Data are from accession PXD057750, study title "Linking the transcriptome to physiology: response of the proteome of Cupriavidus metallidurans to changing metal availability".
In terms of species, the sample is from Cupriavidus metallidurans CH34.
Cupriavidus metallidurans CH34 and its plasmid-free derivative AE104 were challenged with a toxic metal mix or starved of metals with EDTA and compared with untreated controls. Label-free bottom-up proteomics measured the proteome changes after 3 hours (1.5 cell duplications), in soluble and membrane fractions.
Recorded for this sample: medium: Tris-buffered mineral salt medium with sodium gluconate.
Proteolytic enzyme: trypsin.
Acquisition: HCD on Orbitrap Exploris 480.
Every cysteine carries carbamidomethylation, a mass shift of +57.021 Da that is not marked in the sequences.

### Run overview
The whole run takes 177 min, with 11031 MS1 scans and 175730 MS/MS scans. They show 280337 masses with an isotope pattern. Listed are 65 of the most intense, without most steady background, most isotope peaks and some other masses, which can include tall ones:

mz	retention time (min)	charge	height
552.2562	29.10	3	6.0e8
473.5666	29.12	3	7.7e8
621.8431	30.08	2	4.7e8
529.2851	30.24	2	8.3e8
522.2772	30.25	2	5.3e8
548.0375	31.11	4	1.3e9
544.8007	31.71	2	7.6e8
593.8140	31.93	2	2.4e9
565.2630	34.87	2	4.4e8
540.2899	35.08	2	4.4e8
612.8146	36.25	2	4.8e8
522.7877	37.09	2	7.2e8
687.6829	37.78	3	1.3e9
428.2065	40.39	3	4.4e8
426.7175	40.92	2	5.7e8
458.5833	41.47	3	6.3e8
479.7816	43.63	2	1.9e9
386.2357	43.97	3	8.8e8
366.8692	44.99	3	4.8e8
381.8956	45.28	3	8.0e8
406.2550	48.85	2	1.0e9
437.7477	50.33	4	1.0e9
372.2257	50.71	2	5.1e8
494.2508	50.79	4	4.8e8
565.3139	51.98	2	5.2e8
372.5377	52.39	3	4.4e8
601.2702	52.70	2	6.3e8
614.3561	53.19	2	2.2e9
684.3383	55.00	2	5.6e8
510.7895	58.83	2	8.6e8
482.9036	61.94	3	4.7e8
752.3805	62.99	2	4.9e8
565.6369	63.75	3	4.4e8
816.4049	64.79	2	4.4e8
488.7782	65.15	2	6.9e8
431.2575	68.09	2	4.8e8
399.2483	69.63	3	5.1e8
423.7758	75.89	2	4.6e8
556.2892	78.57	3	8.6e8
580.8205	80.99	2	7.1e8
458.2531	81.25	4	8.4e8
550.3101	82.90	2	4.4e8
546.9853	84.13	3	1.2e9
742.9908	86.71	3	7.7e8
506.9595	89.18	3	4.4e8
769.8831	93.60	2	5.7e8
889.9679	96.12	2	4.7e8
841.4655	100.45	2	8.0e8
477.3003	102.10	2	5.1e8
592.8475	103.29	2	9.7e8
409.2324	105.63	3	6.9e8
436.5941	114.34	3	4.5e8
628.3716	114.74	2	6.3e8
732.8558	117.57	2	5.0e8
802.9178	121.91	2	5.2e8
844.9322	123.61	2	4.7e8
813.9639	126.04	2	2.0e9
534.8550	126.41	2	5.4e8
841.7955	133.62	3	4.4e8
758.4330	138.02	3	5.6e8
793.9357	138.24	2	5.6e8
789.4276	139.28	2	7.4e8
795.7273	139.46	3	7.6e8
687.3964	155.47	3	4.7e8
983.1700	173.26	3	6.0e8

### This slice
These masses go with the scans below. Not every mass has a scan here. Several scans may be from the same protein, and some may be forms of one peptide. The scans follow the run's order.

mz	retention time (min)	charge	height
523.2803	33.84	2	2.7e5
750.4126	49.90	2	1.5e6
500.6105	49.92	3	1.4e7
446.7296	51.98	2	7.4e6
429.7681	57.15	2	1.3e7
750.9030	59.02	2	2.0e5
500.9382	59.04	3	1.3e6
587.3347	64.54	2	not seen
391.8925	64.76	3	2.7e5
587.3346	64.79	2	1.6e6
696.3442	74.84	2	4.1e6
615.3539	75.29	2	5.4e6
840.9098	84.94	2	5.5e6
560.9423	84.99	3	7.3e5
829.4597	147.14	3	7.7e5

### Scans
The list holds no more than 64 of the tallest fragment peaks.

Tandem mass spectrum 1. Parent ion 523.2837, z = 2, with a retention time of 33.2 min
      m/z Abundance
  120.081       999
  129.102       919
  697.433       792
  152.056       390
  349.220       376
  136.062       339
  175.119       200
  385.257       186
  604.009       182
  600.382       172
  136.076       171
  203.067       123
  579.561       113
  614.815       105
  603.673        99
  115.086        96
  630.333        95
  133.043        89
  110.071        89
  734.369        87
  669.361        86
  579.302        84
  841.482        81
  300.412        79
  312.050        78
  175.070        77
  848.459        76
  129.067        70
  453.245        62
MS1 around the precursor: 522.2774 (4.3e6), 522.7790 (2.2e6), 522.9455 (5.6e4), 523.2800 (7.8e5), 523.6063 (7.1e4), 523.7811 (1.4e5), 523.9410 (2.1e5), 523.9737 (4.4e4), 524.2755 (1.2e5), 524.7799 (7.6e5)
Identified fragments: -
Candidate: none found

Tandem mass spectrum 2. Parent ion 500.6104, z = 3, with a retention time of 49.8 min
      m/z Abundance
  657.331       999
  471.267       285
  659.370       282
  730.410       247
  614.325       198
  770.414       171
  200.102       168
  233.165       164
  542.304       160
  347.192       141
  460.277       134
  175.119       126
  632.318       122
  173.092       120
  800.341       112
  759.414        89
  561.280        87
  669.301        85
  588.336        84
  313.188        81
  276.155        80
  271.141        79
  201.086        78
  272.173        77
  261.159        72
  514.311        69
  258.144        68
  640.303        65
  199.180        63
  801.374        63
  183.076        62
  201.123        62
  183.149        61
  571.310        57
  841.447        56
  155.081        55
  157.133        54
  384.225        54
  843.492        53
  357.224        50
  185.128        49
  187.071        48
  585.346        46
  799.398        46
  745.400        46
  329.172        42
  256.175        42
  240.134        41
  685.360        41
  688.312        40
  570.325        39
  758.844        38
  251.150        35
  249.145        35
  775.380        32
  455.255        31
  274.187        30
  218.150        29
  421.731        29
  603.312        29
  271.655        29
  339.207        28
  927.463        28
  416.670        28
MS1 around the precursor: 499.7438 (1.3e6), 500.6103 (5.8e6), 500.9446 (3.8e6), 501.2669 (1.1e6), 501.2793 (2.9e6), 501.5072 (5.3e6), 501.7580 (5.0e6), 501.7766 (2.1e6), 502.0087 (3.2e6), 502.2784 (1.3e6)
Identified fragments: 157.13 [LA-CO internal], 173.09 [AE-CO internal], 183.08 [AE-H2O internal], 185.13 [LA internal], 187.07 [AD internal], 200.10 [AQ internal], 201.09 [AE internal], 201.12 [VT internal], 256.18 [b2], 258.14 [y2-H2O], 271.14 [AAQ internal], 271.66 [b5 2+], 276.16 [y2], 313.19 [AQL internal], 329.17 [b6 2+], 347.19 [y3], 357.22 [b3], 384.23 [LAAQ internal], 460.28 [y4], 471.27 [b4], 514.31 [a5], 542.30 [b5], 570.33 [y5-H2O], 571.31 [y5-NH3], 588.34 [y5], 640.30 [b6-NH3], 657.33 [b6], 659.37 [y6], 730.41 [y7], 770.41 [b7], 841.45 [b8], 843.49 [y8]
Candidate: RVTNADLAAQLAEK - confident, 99%
Protein: Beta-ketoacyl-[acyl-carrier-protein] synthase III (fabH, Q1LKL9)

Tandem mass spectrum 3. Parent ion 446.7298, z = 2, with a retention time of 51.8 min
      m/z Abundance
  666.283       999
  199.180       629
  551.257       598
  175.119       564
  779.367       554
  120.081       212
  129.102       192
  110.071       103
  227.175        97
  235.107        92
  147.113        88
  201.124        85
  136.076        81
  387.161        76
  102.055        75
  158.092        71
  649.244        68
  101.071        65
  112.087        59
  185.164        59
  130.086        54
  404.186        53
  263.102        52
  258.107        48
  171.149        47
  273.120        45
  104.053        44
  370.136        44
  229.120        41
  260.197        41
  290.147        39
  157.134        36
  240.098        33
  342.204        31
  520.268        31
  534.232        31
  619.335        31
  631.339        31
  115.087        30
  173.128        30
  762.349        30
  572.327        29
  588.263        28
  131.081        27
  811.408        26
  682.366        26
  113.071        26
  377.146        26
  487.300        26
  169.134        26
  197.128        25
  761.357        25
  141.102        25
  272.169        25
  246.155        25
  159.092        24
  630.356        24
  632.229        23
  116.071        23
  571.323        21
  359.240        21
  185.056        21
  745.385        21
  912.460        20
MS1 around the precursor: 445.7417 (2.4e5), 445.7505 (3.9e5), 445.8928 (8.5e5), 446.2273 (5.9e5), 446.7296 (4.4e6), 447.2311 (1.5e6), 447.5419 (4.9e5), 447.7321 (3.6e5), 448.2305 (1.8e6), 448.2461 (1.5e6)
Identified fragments: 112.09 [immonium R-NH3], 120.08 [immonium F], 158.09 [y1-NH3], 175.12 [y1], 199.18 [a2], 201.12 [LD-CO internal], 227.18 [b2], 229.12 [LD internal], 235.11 [DF-CO internal], 263.10 [DF internal], 273.12 [y2-NH3], 290.15 [y2], 342.20 [b3], 377.15 [DFN internal], 387.16 [y3-NH3], 404.19 [y3], 534.23 [y4-NH3], 551.26 [y4], 666.28 [y5], 761.36 [y6-H2O], 779.37 [y6]
Candidate: ILDFNDR - confident, 99%
Protein: Beta-ketoacyl-[acyl-carrier-protein] synthase III (fabH, Q1LKL9)

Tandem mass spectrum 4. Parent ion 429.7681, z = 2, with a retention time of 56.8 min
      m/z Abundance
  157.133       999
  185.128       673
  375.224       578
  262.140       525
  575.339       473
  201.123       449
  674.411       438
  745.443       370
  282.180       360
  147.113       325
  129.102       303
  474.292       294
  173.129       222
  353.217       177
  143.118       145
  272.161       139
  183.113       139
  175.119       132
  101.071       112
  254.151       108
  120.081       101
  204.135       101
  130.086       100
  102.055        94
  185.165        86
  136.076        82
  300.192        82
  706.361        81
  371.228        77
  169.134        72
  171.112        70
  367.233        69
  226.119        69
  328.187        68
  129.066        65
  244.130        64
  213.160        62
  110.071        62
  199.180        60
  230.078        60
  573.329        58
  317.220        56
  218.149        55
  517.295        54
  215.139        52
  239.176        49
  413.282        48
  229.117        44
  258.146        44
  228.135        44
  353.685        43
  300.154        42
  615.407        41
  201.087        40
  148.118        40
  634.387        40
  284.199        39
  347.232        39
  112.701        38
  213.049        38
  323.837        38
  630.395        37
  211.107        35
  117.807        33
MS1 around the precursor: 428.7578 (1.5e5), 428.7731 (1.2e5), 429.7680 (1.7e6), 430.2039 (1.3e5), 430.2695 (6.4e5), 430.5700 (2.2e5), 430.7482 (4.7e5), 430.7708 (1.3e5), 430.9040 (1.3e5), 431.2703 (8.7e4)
Identified fragments: 129.10 [y1-H2O], 130.09 [y1-NH3], 143.12 [AV-CO internal], 147.11 [y1], 157.13 [a2], 171.11 [AV internal], 173.13 [VT-CO internal], 183.11 [VT-H2O internal], 185.13 [b2], 185.17 [VL-CO internal], 201.12 [VT internal], 213.16 [VL internal], 229.12 [LD internal], 244.13 [y2-H2O], 254.15 [AVT-H2O internal], 262.14 [y2], 272.16 [AVT internal], 282.18 [VTV-H2O internal], 284.20 [b3], 300.19 [VTV internal], 328.19 [VLD internal], 367.23 [b4-H2O], 371.23 [AVTV internal], 375.22 [y3], 474.29 [y4], 575.34 [y5], 674.41 [y6], 745.44 [y7]
Candidate: LAVTVLDK - confident, 99%
Protein: Beta-ketoacyl-[acyl-carrier-protein] synthase III (fabH, Q1LKL9)

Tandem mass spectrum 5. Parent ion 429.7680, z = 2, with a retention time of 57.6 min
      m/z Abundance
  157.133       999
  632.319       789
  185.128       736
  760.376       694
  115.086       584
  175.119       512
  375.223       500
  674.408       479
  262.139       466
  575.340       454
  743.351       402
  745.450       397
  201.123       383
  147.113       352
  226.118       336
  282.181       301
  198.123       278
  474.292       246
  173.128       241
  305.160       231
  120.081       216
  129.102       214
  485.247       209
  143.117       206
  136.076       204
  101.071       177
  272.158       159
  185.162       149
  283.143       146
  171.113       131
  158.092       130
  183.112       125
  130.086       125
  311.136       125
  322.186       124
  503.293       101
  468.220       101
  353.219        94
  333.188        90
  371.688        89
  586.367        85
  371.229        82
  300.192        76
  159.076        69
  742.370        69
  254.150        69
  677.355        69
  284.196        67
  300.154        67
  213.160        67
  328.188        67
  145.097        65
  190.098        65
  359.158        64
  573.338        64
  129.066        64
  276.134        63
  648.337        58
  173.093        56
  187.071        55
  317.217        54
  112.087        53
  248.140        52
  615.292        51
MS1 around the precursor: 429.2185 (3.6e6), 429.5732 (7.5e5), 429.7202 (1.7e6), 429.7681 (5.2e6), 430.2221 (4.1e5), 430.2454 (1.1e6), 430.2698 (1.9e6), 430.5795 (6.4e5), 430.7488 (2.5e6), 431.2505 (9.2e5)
Same precursor as scan 4. Shared peaks include scan 4's b3, y1, y2, y3, y4, y5, y6 and y7.
Identified fragments: 129.10 [y1-H2O], 130.09 [y1-NH3], 147.11 [y1], 157.13 [a2], 185.13 [b2], 254.15 [AVT-H2O internal], 262.14 [y2], 272.16 [AVT internal], 282.18 [VTV-H2O internal], 284.20 [b3], 300.19 [VTV internal], 328.19 [VLD internal], 371.23 [AVTV internal], 375.22 [y3], 474.29 [y4], 575.34 [y5], 674.41 [y6], 745.45 [y7]
Candidate: LAVTVLDK - confident, 99%
Protein: Beta-ketoacyl-[acyl-carrier-protein] synthase III (fabH, Q1LKL9)

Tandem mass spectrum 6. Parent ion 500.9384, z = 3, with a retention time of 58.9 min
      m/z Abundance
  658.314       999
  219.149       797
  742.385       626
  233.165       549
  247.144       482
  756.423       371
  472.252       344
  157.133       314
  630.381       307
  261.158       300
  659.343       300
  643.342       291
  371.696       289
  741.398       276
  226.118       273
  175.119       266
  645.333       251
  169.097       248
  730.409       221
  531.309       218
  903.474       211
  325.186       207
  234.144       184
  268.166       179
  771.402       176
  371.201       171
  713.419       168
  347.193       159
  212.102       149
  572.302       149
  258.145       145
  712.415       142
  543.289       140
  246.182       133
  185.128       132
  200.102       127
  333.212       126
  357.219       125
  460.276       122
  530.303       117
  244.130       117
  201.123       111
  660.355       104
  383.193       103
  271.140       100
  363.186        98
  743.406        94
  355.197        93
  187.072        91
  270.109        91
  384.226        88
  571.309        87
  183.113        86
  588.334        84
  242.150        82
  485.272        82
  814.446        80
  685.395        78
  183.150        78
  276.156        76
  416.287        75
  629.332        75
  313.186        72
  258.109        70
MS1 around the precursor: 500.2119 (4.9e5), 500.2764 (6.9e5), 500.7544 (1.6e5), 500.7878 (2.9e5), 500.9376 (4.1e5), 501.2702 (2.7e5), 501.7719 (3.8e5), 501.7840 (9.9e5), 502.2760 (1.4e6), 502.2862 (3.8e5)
Relative to scan 2, this peptide measures about 0.98 Da heavier. Recurring here: that scan's y2, y3, y4, y5 and y7. Moved by the same mass: that scan's b4 to 472.25, b5 to 543.29, b6 to 658.31, b7 to 771.40.
Identified fragments: 258.15 [y2-H2O], 271.14 [AAQ internal], 276.16 [y2], 313.19 [AQL internal], 347.19 [y3], 384.23 [LAAQ internal], 460.28 [y4], 472.25 [b4], 543.29 [b5], 571.31 [y5-NH3], 588.33 [y5], 658.31 [b6], 730.41 [y7], 743.41 [a7], 771.40 [b7]
Candidate: RVTN(deam)ADLAAQLAEK - probable, 90%
Protein: Beta-ketoacyl-[acyl-carrier-protein] synthase III (fabH, Q1LKL9)

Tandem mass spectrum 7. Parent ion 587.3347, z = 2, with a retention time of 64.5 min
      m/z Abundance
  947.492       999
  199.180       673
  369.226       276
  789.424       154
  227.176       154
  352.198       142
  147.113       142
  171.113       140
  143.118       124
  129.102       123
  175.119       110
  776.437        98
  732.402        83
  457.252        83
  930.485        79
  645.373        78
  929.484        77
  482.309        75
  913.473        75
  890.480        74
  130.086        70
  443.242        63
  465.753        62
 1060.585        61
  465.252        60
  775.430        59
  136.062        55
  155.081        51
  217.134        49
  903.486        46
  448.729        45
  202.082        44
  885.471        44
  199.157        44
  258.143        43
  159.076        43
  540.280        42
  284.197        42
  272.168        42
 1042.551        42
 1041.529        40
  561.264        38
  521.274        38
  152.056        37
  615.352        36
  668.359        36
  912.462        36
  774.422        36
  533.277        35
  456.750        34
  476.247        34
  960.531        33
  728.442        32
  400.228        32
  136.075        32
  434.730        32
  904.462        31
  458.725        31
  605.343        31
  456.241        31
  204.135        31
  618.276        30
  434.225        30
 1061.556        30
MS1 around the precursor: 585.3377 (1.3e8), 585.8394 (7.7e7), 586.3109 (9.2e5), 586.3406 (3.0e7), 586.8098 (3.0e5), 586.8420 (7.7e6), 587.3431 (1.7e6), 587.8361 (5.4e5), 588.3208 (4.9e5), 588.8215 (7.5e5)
Identified fragments: 136.08 [immonium Y], 143.12 [IG-CO internal], 159.08 [GT internal], 171.11 [IG internal], 175.12 [y1], 199.18 [a2], 227.18 [b2], 272.17 [y2], 284.20 [b3], 352.20 [y3-NH3], 369.23 [y3], 465.25 [y9-H2O 2+], 465.75 [y9-H2O 2+ isotope], 482.31 [y4], 645.37 [y5], 732.40 [y6], 789.42 [y7], 890.48 [y8], 929.48 [y9-H2O], 930.49 [y9-NH3], 947.49 [y9], 1042.55 [y10-H2O], 1060.59 [y10]
Candidate: IIGTGSYLPPR - confident, 99%
Protein: Beta-ketoacyl-[acyl-carrier-protein] synthase III (fabH, Q1LKL9)

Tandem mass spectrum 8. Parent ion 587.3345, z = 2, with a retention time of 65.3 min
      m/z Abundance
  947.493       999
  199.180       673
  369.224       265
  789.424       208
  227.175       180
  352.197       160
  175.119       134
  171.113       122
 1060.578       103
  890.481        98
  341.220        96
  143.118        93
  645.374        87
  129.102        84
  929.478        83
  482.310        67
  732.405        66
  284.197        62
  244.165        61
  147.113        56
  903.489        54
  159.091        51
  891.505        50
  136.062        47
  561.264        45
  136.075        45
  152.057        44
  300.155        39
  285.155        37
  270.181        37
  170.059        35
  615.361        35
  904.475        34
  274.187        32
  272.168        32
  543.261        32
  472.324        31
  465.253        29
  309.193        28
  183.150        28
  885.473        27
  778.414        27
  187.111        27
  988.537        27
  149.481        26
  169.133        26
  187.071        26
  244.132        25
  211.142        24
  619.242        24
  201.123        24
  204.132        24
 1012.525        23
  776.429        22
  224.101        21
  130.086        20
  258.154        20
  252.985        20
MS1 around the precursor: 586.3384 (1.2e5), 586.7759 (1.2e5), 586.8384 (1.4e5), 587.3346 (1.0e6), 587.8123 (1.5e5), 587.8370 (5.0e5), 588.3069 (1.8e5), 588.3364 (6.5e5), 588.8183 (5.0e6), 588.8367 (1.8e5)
Same precursor as scan 7. The peaks in common include scan 7's y3, y4, y5, y6, y7, y8, y9 and y10.
Identified fragments: 136.08 [immonium Y], 143.12 [IG-CO internal], 171.11 [IG internal], 175.12 [y1], 199.18 [a2], 227.18 [b2], 272.17 [y2], 284.20 [b3], 352.20 [y3-NH3], 369.22 [y3], 482.31 [y4], 645.37 [y5], 732.41 [y6], 789.42 [y7], 890.48 [y8], 929.48 [y9-H2O], 947.49 [y9], 1060.58 [y10]
Candidate: IIGTGSYLPPR - confident, 99%
Protein: Beta-ketoacyl-[acyl-carrier-protein] synthase III (fabH, Q1LKL9)

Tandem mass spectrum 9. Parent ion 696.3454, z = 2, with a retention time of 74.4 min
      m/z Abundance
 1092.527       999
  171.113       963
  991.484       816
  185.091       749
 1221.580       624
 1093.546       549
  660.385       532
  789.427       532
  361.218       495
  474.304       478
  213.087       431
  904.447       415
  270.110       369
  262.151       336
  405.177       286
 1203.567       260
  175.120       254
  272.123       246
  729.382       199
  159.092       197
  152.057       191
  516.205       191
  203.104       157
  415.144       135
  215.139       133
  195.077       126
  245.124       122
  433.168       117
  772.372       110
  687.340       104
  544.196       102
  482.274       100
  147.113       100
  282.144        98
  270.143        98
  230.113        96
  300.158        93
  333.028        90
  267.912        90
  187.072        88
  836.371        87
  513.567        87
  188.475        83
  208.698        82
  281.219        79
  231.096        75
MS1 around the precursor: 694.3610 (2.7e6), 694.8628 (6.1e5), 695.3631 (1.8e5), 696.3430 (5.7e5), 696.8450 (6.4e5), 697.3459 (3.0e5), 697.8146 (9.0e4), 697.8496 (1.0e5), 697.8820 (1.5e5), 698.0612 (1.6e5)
Identified fragments: 159.09 [immonium W], 171.11 [b2], 175.12 [y1], 203.10 [ET-CO internal], 213.09 [ET-H2O internal], 231.10 [ET internal], 245.12 [y2-NH3], 262.15 [y2], 282.14 [b3-H2O], 300.16 [b3], 361.22 [y3], 474.30 [y4], 660.39 [y5], 687.34 [prec-H2O 2+], 789.43 [y6], 904.45 [y7], 991.48 [y8], 1092.53 [y9], 1203.57 [y10-H2O], 1221.58 [y10]
Candidate: GIETSDEWIVSR - confident, 99%
Protein: Beta-ketoacyl-[acyl-carrier-protein] synthase III (fabH, Q1LKL9)

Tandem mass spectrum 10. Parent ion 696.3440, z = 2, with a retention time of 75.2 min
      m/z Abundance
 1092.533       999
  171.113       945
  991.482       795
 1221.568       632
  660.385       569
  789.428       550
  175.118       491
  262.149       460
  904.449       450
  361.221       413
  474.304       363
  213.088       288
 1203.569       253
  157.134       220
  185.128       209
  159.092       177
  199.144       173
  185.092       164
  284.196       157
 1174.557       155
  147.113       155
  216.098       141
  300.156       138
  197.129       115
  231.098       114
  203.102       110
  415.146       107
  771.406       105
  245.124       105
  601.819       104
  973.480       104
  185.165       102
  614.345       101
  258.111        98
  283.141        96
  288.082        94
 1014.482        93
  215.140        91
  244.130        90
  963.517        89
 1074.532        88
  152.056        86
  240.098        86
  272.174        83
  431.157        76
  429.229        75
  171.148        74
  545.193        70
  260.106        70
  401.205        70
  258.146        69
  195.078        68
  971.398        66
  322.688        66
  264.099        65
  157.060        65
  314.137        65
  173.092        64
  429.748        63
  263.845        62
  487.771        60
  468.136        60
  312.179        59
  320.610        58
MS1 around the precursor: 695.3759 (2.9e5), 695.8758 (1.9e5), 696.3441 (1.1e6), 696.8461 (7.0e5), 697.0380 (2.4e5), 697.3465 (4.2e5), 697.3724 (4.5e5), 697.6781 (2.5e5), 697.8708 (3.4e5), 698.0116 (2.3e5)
The same precursor as scan 9. The peaks in common include that scan's y3, y4, y5, y6, y7, y8, y9 and y10.
Identified fragments: 159.09 [immonium W], 171.11 [b2], 175.12 [y1], 203.10 [ET-CO internal], 213.09 [ET-H2O internal], 231.10 [ET internal], 245.12 [y2-NH3], 262.15 [y2], 300.16 [b3], 361.22 [y3], 401.21 [b4], 431.16 [DEW internal], 474.30 [y4], 660.39 [y5], 771.41 [y6-H2O], 789.43 [y6], 904.45 [y7], 973.48 [y8-H2O], 991.48 [y8], 1074.53 [y9-H2O], 1092.53 [y9], 1203.57 [y10-H2O], 1221.57 [y10]
Candidate: GIETSDEWIVSR - confident, 99%
Protein: Beta-ketoacyl-[acyl-carrier-protein] synthase III (fabH, Q1LKL9)

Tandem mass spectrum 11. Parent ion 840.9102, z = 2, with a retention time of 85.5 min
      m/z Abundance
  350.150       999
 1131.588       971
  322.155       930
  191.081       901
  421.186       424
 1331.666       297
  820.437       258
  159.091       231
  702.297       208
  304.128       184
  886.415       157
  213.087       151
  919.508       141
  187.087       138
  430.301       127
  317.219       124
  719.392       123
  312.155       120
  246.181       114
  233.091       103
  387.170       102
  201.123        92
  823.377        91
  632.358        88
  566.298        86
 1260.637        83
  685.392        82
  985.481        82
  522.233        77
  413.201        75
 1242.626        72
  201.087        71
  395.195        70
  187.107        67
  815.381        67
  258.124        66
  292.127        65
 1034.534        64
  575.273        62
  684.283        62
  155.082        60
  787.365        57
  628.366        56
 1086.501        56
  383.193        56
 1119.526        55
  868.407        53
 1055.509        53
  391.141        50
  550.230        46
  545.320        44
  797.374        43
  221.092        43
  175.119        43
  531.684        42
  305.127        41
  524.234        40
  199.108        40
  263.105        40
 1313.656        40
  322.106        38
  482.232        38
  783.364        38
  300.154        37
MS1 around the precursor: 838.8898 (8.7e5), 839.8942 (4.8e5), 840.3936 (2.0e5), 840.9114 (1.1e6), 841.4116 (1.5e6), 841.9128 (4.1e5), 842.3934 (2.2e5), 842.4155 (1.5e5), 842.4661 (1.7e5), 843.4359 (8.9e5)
Identified fragments: 159.09 [immonium W], 201.09 [AE internal], 201.12 [VT internal], 213.09 [PD internal], 246.18 [y2], 258.12 [WA internal], 300.15 [DLA internal], 312.16 [PDV internal], 317.22 [y3], 322.16 [a2], 350.15 [b2], 413.20 [PDVT internal], 421.19 [b3], 430.30 [y4], 522.23 [a4], 550.23 [b4], 566.30 [y11 2+], 632.36 [y6], 719.39 [y7], 820.44 [y8], 919.51 [y9], 1034.53 [y10], 1131.59 [y11], 1242.63 [y12-H2O], 1260.64 [y12], 1313.66 [y13-H2O], 1331.67 [y13]
Candidate: YWAEPDVTSSDLAVK - confident, 99%
Protein: Beta-ketoacyl-[acyl-carrier-protein] synthase III (fabH, Q1LKL9)

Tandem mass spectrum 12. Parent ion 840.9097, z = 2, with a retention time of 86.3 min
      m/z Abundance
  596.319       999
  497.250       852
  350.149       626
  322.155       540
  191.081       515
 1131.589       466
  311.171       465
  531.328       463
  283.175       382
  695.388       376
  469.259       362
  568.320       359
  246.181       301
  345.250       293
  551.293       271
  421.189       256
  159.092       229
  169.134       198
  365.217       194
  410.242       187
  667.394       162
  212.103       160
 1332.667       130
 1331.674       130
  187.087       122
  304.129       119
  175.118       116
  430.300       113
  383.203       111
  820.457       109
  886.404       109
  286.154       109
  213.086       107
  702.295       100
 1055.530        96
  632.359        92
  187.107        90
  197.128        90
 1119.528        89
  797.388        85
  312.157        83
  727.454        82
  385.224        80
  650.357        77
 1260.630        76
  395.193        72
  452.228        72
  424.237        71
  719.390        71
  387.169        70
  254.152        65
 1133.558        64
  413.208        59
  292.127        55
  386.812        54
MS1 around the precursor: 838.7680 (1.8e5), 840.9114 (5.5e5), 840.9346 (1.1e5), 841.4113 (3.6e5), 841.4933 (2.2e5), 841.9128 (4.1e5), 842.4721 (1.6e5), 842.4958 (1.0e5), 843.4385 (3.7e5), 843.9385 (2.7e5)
The same precursor as scan 11. Shared peaks include scan 11's b3, y2, y4, y6, y7, y11, y12 and y13.
Identified fragments: 159.09 [immonium W], 246.18 [y2], 312.16 [PDV internal], 322.16 [a2], 350.15 [b2], 387.17 [WAE internal], 421.19 [b3], 430.30 [y4], 632.36 [y6], 719.39 [y7], 1131.59 [y11], 1260.63 [y12], 1331.67 [y13], 1332.67 [y13 isotope]
Candidate: YWAEPDVTSSDLAVK - confident, 99%
Protein: Beta-ketoacyl-[acyl-carrier-protein] synthase III (fabH, Q1LKL9)

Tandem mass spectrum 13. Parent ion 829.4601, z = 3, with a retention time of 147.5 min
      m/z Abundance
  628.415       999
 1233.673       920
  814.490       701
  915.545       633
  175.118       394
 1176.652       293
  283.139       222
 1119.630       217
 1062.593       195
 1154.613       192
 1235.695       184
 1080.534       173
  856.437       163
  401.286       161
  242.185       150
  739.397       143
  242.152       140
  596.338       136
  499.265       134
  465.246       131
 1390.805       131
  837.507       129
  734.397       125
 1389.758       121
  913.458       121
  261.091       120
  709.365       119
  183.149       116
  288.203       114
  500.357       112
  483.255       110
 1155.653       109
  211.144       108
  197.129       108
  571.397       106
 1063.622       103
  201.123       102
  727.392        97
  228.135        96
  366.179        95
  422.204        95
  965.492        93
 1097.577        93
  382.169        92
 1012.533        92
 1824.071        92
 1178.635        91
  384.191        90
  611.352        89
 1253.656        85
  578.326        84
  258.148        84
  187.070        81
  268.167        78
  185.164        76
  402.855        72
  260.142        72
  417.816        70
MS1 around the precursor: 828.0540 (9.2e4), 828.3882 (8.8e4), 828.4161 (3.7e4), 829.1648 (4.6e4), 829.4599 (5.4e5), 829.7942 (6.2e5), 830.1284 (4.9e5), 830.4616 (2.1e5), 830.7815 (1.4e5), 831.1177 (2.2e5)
Identified fragments: 175.12 [y1], 187.07 [EG internal], 201.12 [TV internal], 228.14 [GAV internal], 242.19 [b2], 261.09 [ME internal], 283.14 [PGQ internal], 288.20 [y2], 401.29 [y3], 483.26 [PGQTV internal], 500.36 [y4], 571.40 [y5], 596.34 [PGQTVL internal], 628.42 [y6], 814.49 [y7], 837.51 [b8], 915.55 [y8], 1062.59 [y9], 1119.63 [y10], 1154.61 [b11], 1176.65 [y11], 1178.64 [y23-NH3 2+], 1233.67 [y12], 1235.70 [b12-H2O], 1389.76 [y14]
Candidate: IKPGQTVLMEGVGGGFTWGAVLLR - confident, 99%
Protein: Beta-ketoacyl-[acyl-carrier-protein] synthase III (fabH, Q1LKL9)

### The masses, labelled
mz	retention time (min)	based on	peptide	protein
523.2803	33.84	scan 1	unknown	-
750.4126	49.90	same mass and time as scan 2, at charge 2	RVTNADLAAQLAEK	fabH
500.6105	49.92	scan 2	RVTNADLAAQLAEK	fabH
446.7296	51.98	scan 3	ILDFNDR	fabH
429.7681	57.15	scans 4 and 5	LAVTVLDK	fabH
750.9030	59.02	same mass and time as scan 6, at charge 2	RVTN(deam)ADLAAQLAEK	fabH
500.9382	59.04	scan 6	RVTN(deam)ADLAAQLAEK	fabH
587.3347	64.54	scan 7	IIGTGSYLPPR	fabH
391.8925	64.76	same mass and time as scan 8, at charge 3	IIGTGSYLPPR	fabH
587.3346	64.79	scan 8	IIGTGSYLPPR	fabH
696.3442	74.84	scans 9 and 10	GIETSDEWIVSR	fabH
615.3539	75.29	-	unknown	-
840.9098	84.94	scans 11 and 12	YWAEPDVTSSDLAVK	fabH
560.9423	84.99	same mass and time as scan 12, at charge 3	YWAEPDVTSSDLAVK	fabH
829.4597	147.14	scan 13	IKPGQTVLMEGVGGGFTWGAVLLR	fabH

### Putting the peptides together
- Scans 2, 3, 4, 5, 6, 7, 8, 9, 10, 11, 12 and 13: 7 peptides of Beta-ketoacyl-[acyl-carrier-protein] synthase III (fabH, Q1LKL9). These scans cover residues 31-67, 74-88, 177-183, 248-255 and 326-349 of its 350 residues.